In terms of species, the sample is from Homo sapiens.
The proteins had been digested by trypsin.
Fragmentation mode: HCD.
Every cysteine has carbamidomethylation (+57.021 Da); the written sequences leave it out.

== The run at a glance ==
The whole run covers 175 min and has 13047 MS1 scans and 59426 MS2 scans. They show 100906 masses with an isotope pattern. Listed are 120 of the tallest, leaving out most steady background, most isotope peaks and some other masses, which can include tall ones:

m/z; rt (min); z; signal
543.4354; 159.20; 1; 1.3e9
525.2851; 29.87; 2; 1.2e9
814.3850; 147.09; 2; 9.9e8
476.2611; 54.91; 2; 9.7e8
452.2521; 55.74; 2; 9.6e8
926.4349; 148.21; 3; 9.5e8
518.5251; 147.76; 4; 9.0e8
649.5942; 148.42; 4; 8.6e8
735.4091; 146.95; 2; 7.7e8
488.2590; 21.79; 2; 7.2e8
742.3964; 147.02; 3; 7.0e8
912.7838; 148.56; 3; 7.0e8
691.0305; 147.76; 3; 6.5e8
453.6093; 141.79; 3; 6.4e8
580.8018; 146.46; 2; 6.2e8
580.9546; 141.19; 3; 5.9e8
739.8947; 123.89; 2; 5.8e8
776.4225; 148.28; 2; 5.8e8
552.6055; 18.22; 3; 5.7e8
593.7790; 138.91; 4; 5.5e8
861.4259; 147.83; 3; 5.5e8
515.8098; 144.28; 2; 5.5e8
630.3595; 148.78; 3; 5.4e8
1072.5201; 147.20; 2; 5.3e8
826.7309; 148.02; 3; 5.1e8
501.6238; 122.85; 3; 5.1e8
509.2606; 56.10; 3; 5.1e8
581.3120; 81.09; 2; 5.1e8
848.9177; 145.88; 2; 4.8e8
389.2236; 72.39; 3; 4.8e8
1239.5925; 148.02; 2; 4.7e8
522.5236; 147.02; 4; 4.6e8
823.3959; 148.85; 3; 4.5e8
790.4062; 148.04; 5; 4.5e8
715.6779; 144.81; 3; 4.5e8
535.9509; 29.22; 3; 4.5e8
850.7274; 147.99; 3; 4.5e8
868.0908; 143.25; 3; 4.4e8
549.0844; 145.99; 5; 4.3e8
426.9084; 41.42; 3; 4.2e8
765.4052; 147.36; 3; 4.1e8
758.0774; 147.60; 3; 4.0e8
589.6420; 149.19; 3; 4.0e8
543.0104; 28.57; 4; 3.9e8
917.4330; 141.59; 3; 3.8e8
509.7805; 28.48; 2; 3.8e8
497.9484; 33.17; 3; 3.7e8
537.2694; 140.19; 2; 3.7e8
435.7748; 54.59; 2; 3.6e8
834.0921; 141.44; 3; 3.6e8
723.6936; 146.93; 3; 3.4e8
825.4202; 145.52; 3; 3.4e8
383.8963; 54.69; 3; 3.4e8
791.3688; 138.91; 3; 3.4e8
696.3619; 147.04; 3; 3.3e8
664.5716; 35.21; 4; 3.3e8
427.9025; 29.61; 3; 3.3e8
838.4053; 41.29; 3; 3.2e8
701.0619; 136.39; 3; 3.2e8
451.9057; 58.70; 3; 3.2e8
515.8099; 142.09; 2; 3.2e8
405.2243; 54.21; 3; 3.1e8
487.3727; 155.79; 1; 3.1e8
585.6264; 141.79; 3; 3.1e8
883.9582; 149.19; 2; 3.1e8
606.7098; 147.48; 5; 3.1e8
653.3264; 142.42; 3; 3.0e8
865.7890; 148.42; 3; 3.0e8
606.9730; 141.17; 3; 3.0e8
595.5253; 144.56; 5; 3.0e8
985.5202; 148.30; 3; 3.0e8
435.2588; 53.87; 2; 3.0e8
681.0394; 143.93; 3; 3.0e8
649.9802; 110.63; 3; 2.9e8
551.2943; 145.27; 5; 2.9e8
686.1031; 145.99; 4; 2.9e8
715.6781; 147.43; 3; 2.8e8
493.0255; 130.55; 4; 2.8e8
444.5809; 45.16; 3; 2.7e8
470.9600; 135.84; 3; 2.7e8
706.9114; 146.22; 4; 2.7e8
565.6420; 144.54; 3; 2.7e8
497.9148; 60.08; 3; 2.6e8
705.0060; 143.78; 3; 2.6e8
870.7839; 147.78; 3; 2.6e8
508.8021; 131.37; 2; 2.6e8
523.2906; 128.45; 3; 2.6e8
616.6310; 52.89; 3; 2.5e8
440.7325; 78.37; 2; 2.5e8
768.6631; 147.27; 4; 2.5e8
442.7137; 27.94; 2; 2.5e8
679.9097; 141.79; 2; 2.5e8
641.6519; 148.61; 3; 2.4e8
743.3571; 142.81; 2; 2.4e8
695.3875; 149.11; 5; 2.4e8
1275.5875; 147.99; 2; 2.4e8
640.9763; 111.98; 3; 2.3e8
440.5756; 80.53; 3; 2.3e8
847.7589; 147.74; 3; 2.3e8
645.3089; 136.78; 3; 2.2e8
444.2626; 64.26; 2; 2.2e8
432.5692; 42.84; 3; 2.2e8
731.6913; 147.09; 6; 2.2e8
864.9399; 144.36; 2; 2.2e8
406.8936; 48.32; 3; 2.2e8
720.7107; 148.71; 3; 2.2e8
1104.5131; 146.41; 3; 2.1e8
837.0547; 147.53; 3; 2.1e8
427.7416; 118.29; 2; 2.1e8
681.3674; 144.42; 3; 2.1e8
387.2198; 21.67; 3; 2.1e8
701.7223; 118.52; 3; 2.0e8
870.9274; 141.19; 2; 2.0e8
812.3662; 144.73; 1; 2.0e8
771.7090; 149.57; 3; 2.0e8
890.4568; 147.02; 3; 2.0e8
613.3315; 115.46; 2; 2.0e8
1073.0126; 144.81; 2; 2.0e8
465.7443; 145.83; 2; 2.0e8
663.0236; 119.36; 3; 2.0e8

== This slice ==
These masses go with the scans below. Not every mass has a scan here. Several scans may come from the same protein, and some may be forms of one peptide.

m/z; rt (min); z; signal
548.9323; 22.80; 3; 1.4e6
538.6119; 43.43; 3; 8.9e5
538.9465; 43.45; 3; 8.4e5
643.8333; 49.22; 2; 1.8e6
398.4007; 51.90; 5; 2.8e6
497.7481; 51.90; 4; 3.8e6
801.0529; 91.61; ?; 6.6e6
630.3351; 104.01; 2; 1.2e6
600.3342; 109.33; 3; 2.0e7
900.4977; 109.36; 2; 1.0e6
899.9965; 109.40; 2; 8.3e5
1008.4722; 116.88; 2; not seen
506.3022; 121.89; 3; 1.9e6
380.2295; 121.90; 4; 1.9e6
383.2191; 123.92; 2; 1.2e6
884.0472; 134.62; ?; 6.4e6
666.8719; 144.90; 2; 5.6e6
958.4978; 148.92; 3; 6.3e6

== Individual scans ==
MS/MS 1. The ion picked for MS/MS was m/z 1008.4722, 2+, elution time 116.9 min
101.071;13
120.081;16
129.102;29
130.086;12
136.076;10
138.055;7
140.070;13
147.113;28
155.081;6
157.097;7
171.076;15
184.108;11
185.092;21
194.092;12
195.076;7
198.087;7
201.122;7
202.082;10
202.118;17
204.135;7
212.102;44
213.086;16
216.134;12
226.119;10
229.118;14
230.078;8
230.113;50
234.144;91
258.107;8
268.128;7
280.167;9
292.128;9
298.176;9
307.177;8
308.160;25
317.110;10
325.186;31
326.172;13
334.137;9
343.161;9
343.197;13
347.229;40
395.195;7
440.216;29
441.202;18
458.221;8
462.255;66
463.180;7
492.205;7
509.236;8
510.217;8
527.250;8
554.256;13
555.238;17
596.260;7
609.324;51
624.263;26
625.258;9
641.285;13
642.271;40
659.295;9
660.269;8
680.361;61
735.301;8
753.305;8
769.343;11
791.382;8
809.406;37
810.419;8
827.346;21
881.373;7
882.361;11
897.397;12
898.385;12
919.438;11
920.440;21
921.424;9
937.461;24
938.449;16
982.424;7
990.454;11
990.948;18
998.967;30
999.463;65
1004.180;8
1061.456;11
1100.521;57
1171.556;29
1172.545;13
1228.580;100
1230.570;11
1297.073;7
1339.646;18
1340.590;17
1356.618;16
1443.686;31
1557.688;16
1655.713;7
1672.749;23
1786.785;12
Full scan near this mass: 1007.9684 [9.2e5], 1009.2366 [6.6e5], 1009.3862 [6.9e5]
Interpretation: no peptide assigned
Some peaks fit a peptide that may have been co-isolated: QTIDNSQGAYQEAFDISK (2+, m/z 1007.97): 147.113 is y1; 230.113 is b2; 234.144 is y2; 343.197 is b3; 347.229 is y3; 458.221 is b4; 462.255 is y4; 609.324 is y5; 659.295 is b6; 680.361 is y6; 809.406 is y7; 937.461 is y8; 1100.521 is y9; 1171.556 is y10; 1228.580 is y11; 1672.749 is y15

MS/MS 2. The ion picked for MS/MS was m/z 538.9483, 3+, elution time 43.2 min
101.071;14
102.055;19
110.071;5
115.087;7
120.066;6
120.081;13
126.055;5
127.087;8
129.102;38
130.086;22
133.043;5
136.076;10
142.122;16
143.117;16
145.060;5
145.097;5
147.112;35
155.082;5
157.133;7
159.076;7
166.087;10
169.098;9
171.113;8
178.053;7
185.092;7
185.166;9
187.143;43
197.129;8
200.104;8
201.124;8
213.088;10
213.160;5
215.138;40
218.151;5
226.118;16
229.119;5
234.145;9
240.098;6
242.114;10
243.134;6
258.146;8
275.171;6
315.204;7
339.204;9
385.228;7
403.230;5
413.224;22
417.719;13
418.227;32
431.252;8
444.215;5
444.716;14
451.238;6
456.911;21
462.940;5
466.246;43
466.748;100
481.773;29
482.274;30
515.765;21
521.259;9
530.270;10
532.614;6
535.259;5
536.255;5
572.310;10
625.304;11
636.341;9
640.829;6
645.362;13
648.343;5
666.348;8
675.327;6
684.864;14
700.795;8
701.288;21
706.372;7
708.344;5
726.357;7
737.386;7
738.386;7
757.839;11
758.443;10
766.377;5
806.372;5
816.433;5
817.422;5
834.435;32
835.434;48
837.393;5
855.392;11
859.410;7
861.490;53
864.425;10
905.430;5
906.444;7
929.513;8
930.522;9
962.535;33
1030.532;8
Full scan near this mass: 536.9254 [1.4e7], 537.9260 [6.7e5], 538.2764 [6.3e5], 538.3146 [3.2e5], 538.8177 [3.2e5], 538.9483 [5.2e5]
Interpretation: SGTPQLPSNRGGDISK via the M+1 peak, probable, 90%
Protein: Isoform 2 of Galectin-8 (LGALS8, O00214-2)
Marked peaks: 147.112 is y1; 234.145 is y2; 1030.532 is y10; 515.765 is y10++; 572.310 is y11++; 636.341 is y12++; 684.864 is y13++; 456.911 is y13+++; 145.060 is b2; 129.102 is y1-H2O; 130.086 is y1-NH3; 864.425 is b9-H2O; 625.304 is b13-H2O++; 532.614 is precursor-H2O+++; 101.071 is immonium Q

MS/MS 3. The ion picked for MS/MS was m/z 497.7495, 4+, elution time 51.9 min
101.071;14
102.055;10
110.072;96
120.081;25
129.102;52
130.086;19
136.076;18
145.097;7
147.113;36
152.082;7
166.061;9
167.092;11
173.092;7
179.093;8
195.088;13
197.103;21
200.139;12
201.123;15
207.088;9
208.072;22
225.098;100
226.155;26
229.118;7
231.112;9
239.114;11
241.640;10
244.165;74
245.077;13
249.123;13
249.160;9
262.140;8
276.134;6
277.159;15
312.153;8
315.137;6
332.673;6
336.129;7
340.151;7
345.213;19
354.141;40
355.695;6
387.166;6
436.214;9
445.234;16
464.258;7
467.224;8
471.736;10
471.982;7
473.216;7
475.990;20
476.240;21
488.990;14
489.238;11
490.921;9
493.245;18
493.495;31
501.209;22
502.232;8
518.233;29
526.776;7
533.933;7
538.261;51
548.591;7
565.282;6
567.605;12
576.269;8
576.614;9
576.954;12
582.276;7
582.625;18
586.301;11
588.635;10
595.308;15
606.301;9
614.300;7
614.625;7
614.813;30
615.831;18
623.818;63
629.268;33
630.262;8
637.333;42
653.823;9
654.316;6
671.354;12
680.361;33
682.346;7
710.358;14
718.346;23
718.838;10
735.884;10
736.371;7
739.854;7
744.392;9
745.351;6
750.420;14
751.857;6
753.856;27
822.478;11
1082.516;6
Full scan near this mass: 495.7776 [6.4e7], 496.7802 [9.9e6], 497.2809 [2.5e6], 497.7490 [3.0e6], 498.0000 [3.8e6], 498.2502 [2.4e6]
Interpretation: SHEFQLGHRVDEAHTPK, confident, 99%
Protein: Kinase suppressor of Ras 2 (KSR2, Q6VAB6)
Marked peaks: 147.113 is y1; 244.165 is y2; 345.213 is y3; 241.640 is y4++; 277.159 is y5++; 682.346 is y6; 526.776 is y9++; 595.308 is y10++; 623.818 is y11++; 680.361 is y12++; 744.392 is y13++; 588.635 is y15+++; 475.990 is y16++++; 225.098 is b2; 354.141 is b3; 501.209 is b4; 629.268 is b5; 315.137 is b5++; 653.823 is b11++; 436.214 is b11+++; 718.346 is b12++; 753.856 is b13++; 548.591 is b14+++; 582.276 is b15+++; 614.625 is b16+++; 129.102 is y1-H2O; 130.086 is y1-NH3; 226.155 is y2-H2O; 464.258 is y4-H2O; 332.673 is y6-H2O++; 586.301 is y10-H2O++; 614.813 is y11-H2O++; 671.354 is y12-H2O++; 207.088 is b2-H2O; 336.129 is b3-H2O; 538.261 is b9-NH3++; 745.351 is b13-NH3++; 197.103 is a2; 473.216 is a4; 493.245 is precursor-H2O++++; 493.495 is precursor-NH3++++; 167.092 is int(GH-CO); 195.088 is int(GH); 239.114 is int(HT); 245.077 is int(DE); 276.134 is int(FQ); 101.071 is immonium Q; 102.055 is immonium E; 110.072 is immonium H; 120.081 is immonium F; 476.240 is y16++++ iso1

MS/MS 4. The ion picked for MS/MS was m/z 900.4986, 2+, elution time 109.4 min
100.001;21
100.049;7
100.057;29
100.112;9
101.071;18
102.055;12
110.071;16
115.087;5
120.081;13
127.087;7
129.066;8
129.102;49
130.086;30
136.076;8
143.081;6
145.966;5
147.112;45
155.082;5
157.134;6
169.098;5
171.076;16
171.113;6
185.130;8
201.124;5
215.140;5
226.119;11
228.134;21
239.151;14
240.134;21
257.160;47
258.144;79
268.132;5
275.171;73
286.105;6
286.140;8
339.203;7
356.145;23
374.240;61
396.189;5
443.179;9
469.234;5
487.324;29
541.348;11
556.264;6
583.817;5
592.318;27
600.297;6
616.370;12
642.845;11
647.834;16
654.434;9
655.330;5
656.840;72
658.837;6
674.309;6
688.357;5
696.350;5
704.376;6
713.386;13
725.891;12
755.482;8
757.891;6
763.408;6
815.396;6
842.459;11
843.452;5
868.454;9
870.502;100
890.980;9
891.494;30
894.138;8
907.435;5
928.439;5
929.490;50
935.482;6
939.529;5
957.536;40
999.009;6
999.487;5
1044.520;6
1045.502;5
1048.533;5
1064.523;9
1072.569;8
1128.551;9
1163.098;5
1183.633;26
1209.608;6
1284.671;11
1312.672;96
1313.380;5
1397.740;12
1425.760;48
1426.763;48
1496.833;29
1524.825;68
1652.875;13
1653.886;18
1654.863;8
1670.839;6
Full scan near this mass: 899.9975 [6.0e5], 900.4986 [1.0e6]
Interpretation: LATVRITDSPEEIVQK via the M+1 peak, confident, 99%
Protein: Tryptophan--tRNA ligase, mitochondrial (WARS2, Q9UGM6)
Marked peaks: 147.112 is y1; 275.171 is y2; 374.240 is y3; 487.324 is y4; 616.370 is y5; 842.459 is y7; 929.490 is y8; 1044.520 is y9; 843.452 is y15++; 185.130 is b2; 541.348 is b5; 654.434 is b6; 755.482 is b7; 870.502 is b8; 957.536 is b9; 1183.633 is b11; 592.318 is b11++; 1312.672 is b12; 656.840 is b12++; 1425.760 is b13; 713.386 is b13++; 1524.825 is b14; 1652.875 is b15; 129.102 is y1-H2O; 130.086 is y1-NH3; 257.160 is y2-H2O; 258.144 is y2-NH3; 1128.551 is y10-NH3; 1397.740 is y12-NH3; 939.529 is b9-H2O; 647.834 is b12-H2O++; 704.376 is b13-H2O++; 157.134 is a2; 1284.671 is a12; 1496.833 is a14; 891.494 is precursor-NH3++; 201.124 is int(TV); 215.140 is int(IT); 228.134 is int(VQ); 356.145 is int(PEE); 443.179 is int(SPEE); 101.071 is immonium Q; 102.055 is immonium E; 1426.763 is b13 iso1; 1653.886 is b15 iso1

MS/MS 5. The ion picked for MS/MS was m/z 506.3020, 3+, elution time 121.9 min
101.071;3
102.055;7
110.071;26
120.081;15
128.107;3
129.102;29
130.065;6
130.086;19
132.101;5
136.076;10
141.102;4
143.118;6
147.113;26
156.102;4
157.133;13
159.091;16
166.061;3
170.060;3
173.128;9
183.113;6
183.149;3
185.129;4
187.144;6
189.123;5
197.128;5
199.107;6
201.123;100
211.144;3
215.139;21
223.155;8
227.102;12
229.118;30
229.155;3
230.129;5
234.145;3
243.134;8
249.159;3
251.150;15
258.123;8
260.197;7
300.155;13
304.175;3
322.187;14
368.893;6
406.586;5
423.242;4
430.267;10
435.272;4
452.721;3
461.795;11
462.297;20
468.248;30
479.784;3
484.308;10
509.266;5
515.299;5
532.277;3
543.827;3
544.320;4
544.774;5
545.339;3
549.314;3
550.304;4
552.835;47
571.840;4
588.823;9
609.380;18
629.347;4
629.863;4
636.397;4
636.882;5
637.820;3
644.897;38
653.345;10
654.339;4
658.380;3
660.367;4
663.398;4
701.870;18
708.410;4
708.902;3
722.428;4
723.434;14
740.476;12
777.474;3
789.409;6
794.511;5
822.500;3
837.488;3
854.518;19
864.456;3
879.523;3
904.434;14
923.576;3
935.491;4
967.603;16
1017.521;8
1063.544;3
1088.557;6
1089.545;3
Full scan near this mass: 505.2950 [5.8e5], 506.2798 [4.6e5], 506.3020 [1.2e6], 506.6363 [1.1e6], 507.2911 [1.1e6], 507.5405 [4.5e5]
Interpretation: DIALHLNPRLNIK, confident, 99%
Protein: Isoform 2 of Galectin-8 (LGALS8, O00214-2) (or a close relative)
Marked peaks: 147.113 is y1; 260.197 is y2; 740.476 is y6; 854.518 is y7; 967.603 is y8; 484.308 is y8++; 552.835 is y9++; 609.380 is y10++; 406.586 is y10+++; 644.897 is y11++; 430.267 is y11+++; 229.118 is b2; 300.155 is b3; 129.102 is y1-H2O; 130.086 is y1-NH3; 837.488 is y7-NH3; 544.320 is y9-NH3++; 201.123 is a2; 157.133 is int(IA-CO); 185.129 is int(IA); 223.155 is int(LH-CO); 251.150 is int(LH); 322.187 is int(ALH); 435.272 is int(IALH); 110.071 is immonium H

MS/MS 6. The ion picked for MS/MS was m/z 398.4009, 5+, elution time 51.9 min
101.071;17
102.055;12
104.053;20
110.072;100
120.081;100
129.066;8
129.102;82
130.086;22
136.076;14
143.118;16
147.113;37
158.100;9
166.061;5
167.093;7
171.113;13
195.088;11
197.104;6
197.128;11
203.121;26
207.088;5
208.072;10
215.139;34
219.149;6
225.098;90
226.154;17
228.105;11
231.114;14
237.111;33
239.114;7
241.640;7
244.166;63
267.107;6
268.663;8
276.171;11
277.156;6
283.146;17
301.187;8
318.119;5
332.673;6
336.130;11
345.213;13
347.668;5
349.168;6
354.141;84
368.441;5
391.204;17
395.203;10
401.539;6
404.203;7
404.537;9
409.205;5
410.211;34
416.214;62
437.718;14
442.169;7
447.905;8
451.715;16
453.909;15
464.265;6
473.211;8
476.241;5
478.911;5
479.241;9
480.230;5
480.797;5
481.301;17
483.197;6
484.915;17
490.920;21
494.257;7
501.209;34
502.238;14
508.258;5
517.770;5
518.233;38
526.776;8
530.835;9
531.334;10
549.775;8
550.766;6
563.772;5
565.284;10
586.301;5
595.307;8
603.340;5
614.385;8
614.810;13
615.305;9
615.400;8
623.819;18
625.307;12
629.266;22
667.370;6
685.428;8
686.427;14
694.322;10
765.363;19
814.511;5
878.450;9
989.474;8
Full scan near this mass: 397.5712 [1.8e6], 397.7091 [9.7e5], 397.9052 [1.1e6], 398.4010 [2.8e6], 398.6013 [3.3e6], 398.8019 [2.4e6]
The same neutral mass as scan 3, in a different charge state and at about the same time. Recurring here: scan 3's y1, y2, y3, y4++, y5++, y9++, y10++ and y11++.
Interpretation: SHEFQLGHRVDEAHTPK, confident, 99%
Protein: Kinase suppressor of Ras 2 (KSR2, Q6VAB6)
Marked peaks: 147.113 is y1; 244.166 is y2; 345.213 is y3; 241.640 is y4++; 277.156 is y5++; 526.776 is y9++; 595.307 is y10++; 623.819 is y11++; 416.214 is y11+++; 453.909 is y12+++; 225.098 is b2; 354.141 is b3; 501.209 is b4; 629.266 is b5; 129.102 is y1-H2O; 130.086 is y1-NH3; 226.154 is y2-H2O; 464.265 is y4-H2O; 332.673 is y6-H2O++; 517.770 is y9-H2O++; 586.301 is y10-H2O++; 614.810 is y11-H2O++; 615.305 is y11-NH3++; 207.088 is b2-H2O; 336.130 is b3-H2O; 483.197 is b4-H2O; 197.104 is a2; 473.211 is a4; 143.118 is int(LG-CO); 167.093 is int(GH-CO); 171.113 is int(LG); 195.088 is int(GH); 239.114 is int(HT); 267.107 is int(HE); 101.071 is immonium Q; 102.055 is immonium E; 110.072 is immonium H; 120.081 is immonium F

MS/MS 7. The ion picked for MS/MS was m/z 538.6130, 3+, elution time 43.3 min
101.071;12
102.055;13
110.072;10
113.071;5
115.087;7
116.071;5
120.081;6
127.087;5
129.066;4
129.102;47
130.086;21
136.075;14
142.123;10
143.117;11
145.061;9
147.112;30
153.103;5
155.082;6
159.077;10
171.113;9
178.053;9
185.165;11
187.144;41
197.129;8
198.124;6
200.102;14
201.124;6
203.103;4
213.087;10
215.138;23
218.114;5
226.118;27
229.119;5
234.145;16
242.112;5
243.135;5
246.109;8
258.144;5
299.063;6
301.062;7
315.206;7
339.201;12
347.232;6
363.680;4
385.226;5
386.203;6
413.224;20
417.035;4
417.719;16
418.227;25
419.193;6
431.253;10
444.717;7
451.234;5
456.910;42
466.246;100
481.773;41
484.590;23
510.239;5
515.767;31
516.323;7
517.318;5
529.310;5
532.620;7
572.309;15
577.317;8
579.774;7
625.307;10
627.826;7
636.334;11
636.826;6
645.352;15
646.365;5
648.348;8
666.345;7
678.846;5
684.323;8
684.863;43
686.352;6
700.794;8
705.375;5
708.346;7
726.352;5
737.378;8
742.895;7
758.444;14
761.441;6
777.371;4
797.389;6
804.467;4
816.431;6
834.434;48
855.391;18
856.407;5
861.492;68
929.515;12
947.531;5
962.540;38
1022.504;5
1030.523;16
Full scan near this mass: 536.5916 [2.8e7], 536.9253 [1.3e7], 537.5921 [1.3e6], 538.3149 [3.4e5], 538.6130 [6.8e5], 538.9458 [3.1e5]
Interpretation: SGTPQLPSNRGGDISK, confident, 98%
Protein: Isoform 2 of Galectin-8 (LGALS8, O00214-2)
Marked peaks: 147.112 is y1; 234.145 is y2; 347.232 is y3; 1030.523 is y10; 515.767 is y10++; 572.309 is y11++; 636.334 is y12++; 684.863 is y13++; 456.910 is y13+++; 145.061 is b2; 246.109 is b3; 129.102 is y1-H2O; 130.086 is y1-NH3; 627.826 is y12-NH3++; 625.307 is b13-H2O++; 218.114 is a3; 101.071 is immonium Q
Probably co-isolated: ITGGYRLPAK (2+, m/z 538.32): 215.138 is b2; 648.348 is b6; 804.467 is y7; 861.492 is y8; 929.515 is b9; 962.540 is y9

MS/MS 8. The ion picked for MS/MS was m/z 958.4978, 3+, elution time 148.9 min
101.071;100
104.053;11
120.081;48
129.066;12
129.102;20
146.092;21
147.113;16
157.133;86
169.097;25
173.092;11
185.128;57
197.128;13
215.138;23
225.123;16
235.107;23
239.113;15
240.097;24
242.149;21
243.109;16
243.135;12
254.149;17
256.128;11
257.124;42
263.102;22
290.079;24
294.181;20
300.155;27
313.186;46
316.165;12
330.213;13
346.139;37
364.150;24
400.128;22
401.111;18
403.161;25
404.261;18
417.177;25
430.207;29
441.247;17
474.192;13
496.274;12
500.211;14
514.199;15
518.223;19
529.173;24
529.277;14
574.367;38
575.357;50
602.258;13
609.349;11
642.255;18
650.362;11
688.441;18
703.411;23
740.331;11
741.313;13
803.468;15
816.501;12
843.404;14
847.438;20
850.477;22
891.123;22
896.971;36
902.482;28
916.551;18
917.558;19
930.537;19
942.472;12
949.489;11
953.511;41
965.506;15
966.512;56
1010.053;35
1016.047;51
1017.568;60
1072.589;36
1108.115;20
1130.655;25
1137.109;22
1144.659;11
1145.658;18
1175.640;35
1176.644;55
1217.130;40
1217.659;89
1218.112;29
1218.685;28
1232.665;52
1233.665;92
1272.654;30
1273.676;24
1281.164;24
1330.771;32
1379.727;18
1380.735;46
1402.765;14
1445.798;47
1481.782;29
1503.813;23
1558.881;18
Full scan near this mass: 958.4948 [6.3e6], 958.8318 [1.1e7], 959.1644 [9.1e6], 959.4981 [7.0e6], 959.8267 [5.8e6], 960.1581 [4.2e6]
Interpretation: ALQQCELVQNMIDLSISNLEGLRTK, confident, 99%
Protein: Kinase suppressor of Ras 2 (KSR2, Q6VAB6)
Marked peaks: 147.113 is y1; 404.261 is y3; 574.367 is y5; 703.411 is y6; 816.501 is y7; 930.537 is y8; 1017.568 is y9; 1130.655 is y10; 609.349 is y11++; 1330.771 is y12; 1445.798 is y13; 1558.881 is y14; 902.482 is y16++; 966.512 is y17++; 1016.047 is y18++; 1072.589 is y19++; 1137.109 is y20++; 1217.130 is y21++; 1281.164 is y22++; 185.128 is b2; 313.186 is b3; 441.247 is b4; 843.404 is b7; 942.472 is b8; 129.102 is y1-H2O; 1272.654 is y22-NH3++; 157.133 is a2; 300.155 is int(LEG); 101.071 is immonium Q; 104.053 is immonium M

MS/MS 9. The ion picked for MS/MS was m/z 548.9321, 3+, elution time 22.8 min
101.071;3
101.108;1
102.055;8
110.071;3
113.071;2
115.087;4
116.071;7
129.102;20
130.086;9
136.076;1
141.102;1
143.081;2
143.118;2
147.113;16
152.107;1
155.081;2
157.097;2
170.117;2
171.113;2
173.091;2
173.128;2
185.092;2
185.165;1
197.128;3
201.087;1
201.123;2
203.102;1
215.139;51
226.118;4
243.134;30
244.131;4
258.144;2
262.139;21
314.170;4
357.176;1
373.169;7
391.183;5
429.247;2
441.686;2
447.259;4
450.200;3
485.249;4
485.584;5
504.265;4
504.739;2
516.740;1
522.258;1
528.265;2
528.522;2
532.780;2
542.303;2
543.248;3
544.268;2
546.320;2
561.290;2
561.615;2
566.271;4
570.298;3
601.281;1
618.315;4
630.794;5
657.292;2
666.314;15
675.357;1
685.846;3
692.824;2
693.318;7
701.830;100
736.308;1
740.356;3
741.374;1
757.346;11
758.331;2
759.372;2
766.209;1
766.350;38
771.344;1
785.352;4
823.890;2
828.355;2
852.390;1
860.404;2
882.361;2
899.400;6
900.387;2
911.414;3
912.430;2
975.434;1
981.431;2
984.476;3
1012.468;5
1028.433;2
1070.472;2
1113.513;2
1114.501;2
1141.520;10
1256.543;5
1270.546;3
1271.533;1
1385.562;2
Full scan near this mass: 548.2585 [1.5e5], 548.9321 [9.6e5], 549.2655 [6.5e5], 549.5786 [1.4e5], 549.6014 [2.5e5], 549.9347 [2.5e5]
Interpretation: LEAAERDNQNLEDK, confident, 99%
Protein: Homer protein homolog 2 (HOMER2, Q9NSB8)
Marked peaks: 147.113 is y1; 262.139 is y2; 391.183 is y3; 504.265 is y4; 860.404 is y7; 975.434 is y8; 566.271 is y9++; 630.794 is y10++; 666.314 is y11++; 701.830 is y12++; 766.350 is y13++; 243.134 is b2; 314.170 is b3; 1141.520 is b10; 129.102 is y1-H2O; 130.086 is y1-NH3; 244.131 is y2-H2O; 373.169 is y3-H2O; 601.281 is y5-NH3; 1114.501 is y9-NH3; 692.824 is y12-H2O++; 693.318 is y12-NH3++; 757.346 is y13-H2O++; 215.139 is a2; 115.087 is int(AA-CO); 143.081 is int(AA); 173.091 is int(EA-CO); 201.087 is int(EA); 357.176 is int(NLE); 101.071 is immonium Q; 101.108 is immonium K; 102.055 is immonium E

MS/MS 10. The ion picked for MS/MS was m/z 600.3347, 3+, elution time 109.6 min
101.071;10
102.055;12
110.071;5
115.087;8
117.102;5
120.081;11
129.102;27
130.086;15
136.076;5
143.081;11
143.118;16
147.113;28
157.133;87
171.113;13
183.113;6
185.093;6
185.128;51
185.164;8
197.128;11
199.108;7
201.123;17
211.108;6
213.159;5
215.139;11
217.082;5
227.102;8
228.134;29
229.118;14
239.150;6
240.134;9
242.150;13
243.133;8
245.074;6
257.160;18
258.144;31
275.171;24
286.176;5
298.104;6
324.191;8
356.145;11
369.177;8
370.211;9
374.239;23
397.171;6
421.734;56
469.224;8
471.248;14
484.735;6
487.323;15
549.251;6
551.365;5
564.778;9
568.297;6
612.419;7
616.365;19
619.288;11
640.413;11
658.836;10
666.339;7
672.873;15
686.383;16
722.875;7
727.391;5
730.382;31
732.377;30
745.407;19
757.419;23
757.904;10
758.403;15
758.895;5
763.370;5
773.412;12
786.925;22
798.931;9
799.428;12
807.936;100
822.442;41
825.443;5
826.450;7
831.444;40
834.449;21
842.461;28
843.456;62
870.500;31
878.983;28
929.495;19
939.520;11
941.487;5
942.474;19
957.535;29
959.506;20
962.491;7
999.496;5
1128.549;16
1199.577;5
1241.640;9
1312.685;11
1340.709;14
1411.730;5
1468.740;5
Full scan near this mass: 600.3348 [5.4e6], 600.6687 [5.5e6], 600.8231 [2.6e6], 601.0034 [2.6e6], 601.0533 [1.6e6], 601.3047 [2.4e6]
Interpretation: LATVRITDSPEEIVQK, confident, 99%
Protein: Tryptophan--tRNA ligase, mitochondrial (WARS2, Q9UGM6)
Marked peaks: 147.113 is y1; 275.171 is y2; 374.239 is y3; 487.323 is y4; 616.365 is y5; 745.407 is y6; 842.461 is y7; 421.734 is y7++; 929.495 is y8; 757.419 is y13++; 807.936 is y14++; 843.456 is y15++; 185.128 is b2; 286.176 is b3; 870.500 is b8; 957.535 is b9; 129.102 is y1-H2O; 130.086 is y1-NH3; 257.160 is y2-H2O; 258.144 is y2-NH3; 727.391 is y6-H2O; 1128.549 is y10-NH3; 564.778 is y10-NH3++; 798.931 is y14-H2O++; 799.428 is y14-NH3++; 834.449 is y15-H2O++; 939.520 is b9-H2O; 157.133 is a2; 183.113 is int(TV-H2O); 185.093 is int(SP); 185.164 is int(IV-CO); 197.128 is int(IT-H2O); 199.108 is int(PE-CO); 201.123 is int(TV); 213.159 is int(IV); 215.139 is int(IT); 217.082 is int(TD); 227.102 is int(PE); 228.134 is int(VQ); 243.133 is int(EI); 356.145 is int(PEE); 568.297 is int(PEEIV); 101.071 is immonium Q; 102.055 is immonium E

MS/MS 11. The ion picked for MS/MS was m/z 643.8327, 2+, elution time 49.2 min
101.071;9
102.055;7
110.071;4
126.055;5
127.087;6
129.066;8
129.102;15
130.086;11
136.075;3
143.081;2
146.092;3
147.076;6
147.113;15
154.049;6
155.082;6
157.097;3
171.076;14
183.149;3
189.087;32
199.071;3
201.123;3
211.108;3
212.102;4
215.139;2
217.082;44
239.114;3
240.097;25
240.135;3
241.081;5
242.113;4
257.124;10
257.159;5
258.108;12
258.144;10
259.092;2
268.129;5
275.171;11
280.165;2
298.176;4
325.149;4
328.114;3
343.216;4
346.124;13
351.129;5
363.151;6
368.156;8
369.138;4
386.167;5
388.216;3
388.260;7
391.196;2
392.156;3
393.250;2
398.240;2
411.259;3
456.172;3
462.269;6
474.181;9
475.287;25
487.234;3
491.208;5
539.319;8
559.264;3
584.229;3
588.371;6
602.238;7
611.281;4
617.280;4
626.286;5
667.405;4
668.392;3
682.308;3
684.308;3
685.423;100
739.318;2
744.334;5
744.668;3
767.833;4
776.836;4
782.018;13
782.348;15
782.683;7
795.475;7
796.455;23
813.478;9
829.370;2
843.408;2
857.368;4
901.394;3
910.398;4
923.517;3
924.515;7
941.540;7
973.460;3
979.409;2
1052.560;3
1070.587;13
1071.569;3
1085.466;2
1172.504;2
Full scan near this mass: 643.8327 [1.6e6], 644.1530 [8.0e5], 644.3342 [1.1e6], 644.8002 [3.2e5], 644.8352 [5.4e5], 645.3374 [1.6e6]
Interpretation: SEEQQPLSLQK, confident, 99%
Protein: Kinase suppressor of Ras 2 (KSR2, Q6VAB6)
Marked peaks: 147.113 is y1; 275.171 is y2; 475.287 is y4; 588.371 is y5; 685.423 is y6; 343.216 is y6++; 813.478 is y7; 941.540 is y8; 1070.587 is y9; 217.082 is b2; 346.124 is b3; 474.181 is b4; 602.238 is b5; 129.102 is y1-H2O; 130.086 is y1-NH3; 257.159 is y2-H2O; 258.144 is y2-NH3; 668.392 is y6-NH3; 795.475 is y7-H2O; 796.455 is y7-NH3; 398.240 is y7-H2O++; 924.515 is y8-NH3; 462.269 is y8-H2O++; 199.071 is b2-H2O; 328.114 is b3-H2O; 456.172 is b4-H2O; 584.229 is b5-H2O; 189.087 is a2; 201.123 is int(LS); 240.097 is int(EQ-H2O); 241.081 is int(EE-H2O); 257.124 is int(QQ); 258.108 is int(EQ); 259.092 is int(EE); 280.165 is int(PLS-H2O); 298.176 is int(PLS); 368.156 is int(EQQ-H2O); 386.167 is int(EQQ); 411.259 is int(PLSL); 539.319 is int(PLSLQ); 101.071 is immonium Q; 102.055 is immonium E

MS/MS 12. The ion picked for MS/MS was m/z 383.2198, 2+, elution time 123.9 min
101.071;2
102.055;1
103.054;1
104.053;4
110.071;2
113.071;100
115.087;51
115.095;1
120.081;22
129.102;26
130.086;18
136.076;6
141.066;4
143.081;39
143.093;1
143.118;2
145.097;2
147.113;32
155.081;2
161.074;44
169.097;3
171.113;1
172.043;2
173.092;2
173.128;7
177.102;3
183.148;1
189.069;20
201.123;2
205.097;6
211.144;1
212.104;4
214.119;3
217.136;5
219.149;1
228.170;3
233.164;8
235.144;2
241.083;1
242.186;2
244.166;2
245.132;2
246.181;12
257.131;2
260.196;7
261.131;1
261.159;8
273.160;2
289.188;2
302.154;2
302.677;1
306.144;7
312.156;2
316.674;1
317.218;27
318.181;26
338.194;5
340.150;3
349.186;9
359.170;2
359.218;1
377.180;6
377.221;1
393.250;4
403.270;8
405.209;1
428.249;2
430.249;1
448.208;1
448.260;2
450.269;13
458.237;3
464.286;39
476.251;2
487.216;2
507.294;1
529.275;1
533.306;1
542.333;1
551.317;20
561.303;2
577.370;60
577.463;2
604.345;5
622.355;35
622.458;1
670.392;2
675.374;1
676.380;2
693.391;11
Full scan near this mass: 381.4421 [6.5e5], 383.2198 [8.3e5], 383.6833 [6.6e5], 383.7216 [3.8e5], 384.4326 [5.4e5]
Interpretation: GMLFGLK, confident, 99%
Protein: Kinase suppressor of Ras 2 (KSR2, Q6VAB6)
Marked peaks: 147.113 is y1; 260.196 is y2; 317.218 is y3; 464.286 is y4; 577.370 is y5; 289.188 is y5++; 189.069 is b2; 302.154 is b3; 129.102 is y1-H2O; 130.086 is y1-NH3; 242.186 is y2-H2O; 161.074 is a2; 318.181 is int(LFG); 104.053 is immonium M; 120.081 is immonium F

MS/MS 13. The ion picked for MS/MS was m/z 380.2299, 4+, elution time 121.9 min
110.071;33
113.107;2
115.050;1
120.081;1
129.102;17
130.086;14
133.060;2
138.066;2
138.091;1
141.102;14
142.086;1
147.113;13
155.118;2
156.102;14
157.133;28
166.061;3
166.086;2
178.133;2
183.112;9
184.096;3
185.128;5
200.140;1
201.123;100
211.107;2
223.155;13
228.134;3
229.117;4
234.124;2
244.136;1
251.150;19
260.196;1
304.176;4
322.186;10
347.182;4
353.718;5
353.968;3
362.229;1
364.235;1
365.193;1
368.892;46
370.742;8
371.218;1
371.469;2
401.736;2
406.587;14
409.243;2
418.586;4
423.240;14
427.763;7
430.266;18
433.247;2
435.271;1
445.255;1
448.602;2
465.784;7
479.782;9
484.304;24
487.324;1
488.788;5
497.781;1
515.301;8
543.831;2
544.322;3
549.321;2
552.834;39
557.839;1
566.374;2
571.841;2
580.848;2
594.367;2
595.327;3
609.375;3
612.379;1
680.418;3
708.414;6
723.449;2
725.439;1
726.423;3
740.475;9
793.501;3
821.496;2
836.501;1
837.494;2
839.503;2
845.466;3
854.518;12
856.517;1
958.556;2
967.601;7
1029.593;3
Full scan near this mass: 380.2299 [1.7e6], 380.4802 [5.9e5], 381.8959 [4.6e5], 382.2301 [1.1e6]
Interpretation: DIALHLNPRLNIK via the M+1 peak, confident, 99%
Protein: Isoform 2 of Galectin-8 (LGALS8, O00214-2) (or a close relative)
Marked peaks: 147.113 is y1; 260.196 is y2; 487.324 is y4; 740.475 is y6; 370.742 is y6++; 854.518 is y7; 427.763 is y7++; 967.601 is y8; 484.304 is y8++; 552.834 is y9++; 368.892 is y9+++; 609.375 is y10++; 406.587 is y10+++; 430.266 is y11+++; 229.117 is b2; 129.102 is y1-H2O; 130.086 is y1-NH3; 723.449 is y6-NH3; 362.229 is y6-NH3++; 837.494 is y7-NH3; 544.322 is y9-NH3++; 211.107 is b2-H2O; 201.123 is a2; 157.133 is int(IA-CO); 185.128 is int(IA); 200.140 is int(LN-CO); 223.155 is int(LH-CO); 228.134 is int(LN); 251.150 is int(LH); 322.186 is int(ALH); 364.235 is int(LHL); 365.193 is int(HLN); 435.271 is int(IALH); 594.367 is int(PRLNI); 110.071 is immonium H

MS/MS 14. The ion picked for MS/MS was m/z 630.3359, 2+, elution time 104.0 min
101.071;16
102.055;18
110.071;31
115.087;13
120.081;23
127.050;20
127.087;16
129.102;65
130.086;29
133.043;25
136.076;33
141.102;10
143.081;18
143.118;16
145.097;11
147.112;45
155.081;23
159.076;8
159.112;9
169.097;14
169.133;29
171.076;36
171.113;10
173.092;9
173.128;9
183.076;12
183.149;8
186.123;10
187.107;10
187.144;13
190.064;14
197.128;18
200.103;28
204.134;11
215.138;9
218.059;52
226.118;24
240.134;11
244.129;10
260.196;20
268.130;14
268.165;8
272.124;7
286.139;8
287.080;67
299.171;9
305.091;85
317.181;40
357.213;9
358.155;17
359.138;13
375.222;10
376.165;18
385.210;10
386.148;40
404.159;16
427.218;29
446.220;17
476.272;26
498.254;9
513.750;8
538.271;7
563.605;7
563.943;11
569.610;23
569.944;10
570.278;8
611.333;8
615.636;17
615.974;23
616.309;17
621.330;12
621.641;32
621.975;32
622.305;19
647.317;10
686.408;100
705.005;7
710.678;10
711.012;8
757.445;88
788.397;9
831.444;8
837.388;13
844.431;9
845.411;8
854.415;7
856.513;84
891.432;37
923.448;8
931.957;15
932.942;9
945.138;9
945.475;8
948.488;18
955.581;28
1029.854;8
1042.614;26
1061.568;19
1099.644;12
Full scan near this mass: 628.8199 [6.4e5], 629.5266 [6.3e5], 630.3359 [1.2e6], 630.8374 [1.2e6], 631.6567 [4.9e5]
Interpretation: CGSVVAPITDLK, confident, 99%
Protein: Inactive dipeptidyl peptidase 10 (DPP10, Q8N608)
Marked peaks: 147.112 is y1; 260.196 is y2; 375.222 is y3; 476.272 is y4; 686.408 is y6; 757.445 is y7; 856.513 is y8; 955.581 is y9; 1042.614 is y10; 1099.644 is y11; 218.059 is b2; 305.091 is b3; 404.159 is b4; 129.102 is y1-H2O; 130.086 is y1-NH3; 357.213 is y3-H2O; 287.080 is b3-H2O; 386.148 is b4-H2O; 133.043 is a1; 190.064 is a2; 376.165 is a4; 621.330 is precursor-H2O++; 226.118 is int(GSV-H2O); 244.129 is int(GSV); 268.165 is int(VAP); 427.218 is int(PITD)

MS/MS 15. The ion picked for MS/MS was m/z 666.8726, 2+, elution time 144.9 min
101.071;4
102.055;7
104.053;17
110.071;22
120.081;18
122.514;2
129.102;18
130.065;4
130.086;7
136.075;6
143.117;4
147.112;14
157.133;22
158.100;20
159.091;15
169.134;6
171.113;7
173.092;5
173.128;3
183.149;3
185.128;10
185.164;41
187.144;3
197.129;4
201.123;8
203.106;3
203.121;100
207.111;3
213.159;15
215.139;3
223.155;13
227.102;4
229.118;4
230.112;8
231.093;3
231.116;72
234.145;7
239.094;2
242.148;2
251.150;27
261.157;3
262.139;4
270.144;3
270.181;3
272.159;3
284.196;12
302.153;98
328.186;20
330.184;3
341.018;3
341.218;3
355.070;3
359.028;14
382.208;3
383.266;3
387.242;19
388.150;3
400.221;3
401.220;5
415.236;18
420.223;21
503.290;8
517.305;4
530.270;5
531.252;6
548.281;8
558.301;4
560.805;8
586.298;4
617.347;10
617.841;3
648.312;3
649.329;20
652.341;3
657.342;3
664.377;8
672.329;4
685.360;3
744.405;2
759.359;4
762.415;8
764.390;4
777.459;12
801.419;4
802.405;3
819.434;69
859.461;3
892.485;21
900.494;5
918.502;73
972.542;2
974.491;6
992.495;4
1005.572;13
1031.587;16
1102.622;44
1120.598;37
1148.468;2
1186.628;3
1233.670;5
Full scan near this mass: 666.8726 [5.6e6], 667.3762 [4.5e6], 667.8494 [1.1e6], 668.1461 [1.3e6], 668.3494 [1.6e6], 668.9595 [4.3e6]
Interpretation: MVAIVGLTQWSK, confident, 99%
Protein: Regulating synaptic membrane exocytosis protein 3 (RIMS3, Q9UJD0)
Marked peaks: 147.112 is y1; 234.145 is y2; 420.223 is y3; 548.281 is y4; 649.329 is y5; 762.415 is y6; 819.434 is y7; 918.502 is y8; 1031.587 is y9; 1102.622 is y10; 231.116 is b2; 302.153 is b3; 415.236 is b4; 1186.628 is b11; 129.102 is y1-H2O; 130.086 is y1-NH3; 530.270 is y4-H2O; 531.252 is y4-NH3; 744.405 is y6-H2O; 801.419 is y7-H2O; 802.405 is y7-NH3; 401.220 is y7-H2O++; 900.494 is y8-H2O; 203.121 is a2; 387.242 is a4; 143.117 is int(VA-CO); 157.133 is int(AI-CO); 171.113 is int(VA); 185.128 is int(AI); 185.164 is int(IV-CO); 187.144 is int(LT-CO); 197.129 is int(LT-H2O); 213.159 is int(IV); 215.139 is int(LT); 230.112 is int(TQ); 270.181 is int(IVG); 272.159 is int(GLT); 284.196 is int(VAI); 341.218 is int(AIVG); 383.266 is int(VAIV); 400.221 is int(GLTQ); 101.071 is immonium Q; 104.053 is immonium M; 159.091 is immonium W

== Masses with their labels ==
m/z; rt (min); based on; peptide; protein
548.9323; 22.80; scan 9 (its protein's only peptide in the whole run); LEAAERDNQNLEDK; HOMER2 (rests on one peptide)
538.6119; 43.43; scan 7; SGTPQLPSNRGGDISK; LGALS8
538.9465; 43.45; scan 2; SGTPQLPSNRGGDISK via the M+1 peak; LGALS8
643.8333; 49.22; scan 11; SEEQQPLSLQK; KSR2
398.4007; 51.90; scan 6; SHEFQLGHRVDEAHTPK; KSR2
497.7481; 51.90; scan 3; SHEFQLGHRVDEAHTPK; KSR2
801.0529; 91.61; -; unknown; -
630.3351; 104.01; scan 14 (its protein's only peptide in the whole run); CGSVVAPITDLK; DPP10 (rests on one peptide)
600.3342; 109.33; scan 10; LATVRITDSPEEIVQK; WARS2
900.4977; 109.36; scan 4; LATVRITDSPEEIVQK via the M+1 peak; WARS2
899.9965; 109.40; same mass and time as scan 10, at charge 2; LATVRITDSPEEIVQK; WARS2
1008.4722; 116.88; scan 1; unknown; -
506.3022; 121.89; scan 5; DIALHLNPRLNIK; LGALS8 (or a close relative)
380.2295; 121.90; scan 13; DIALHLNPRLNIK via the M+1 peak; LGALS8 (or a close relative)
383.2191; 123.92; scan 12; GMLFGLK; KSR2
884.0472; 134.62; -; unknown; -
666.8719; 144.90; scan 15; MVAIVGLTQWSK; RIMS3
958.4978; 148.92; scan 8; ALQQCELVQNMIDLSISNLEGLRTK; KSR2

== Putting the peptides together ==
- Scans 2, 5, 7 and 13: 2 peptides of Isoform 2 of Galectin-8 (LGALS8, O00214-2). These scans cover residues 178-193 and 267-279 of its 359 residues. 1 of the peptides could also come from a close relative.
- Scans 3, 6, 8, 11 and 12: 4 peptides of Kinase suppressor of Ras 2 (KSR2, Q6VAB6). These scans cover residues 9-44, 313-329 and 431-437 of its 950 residues.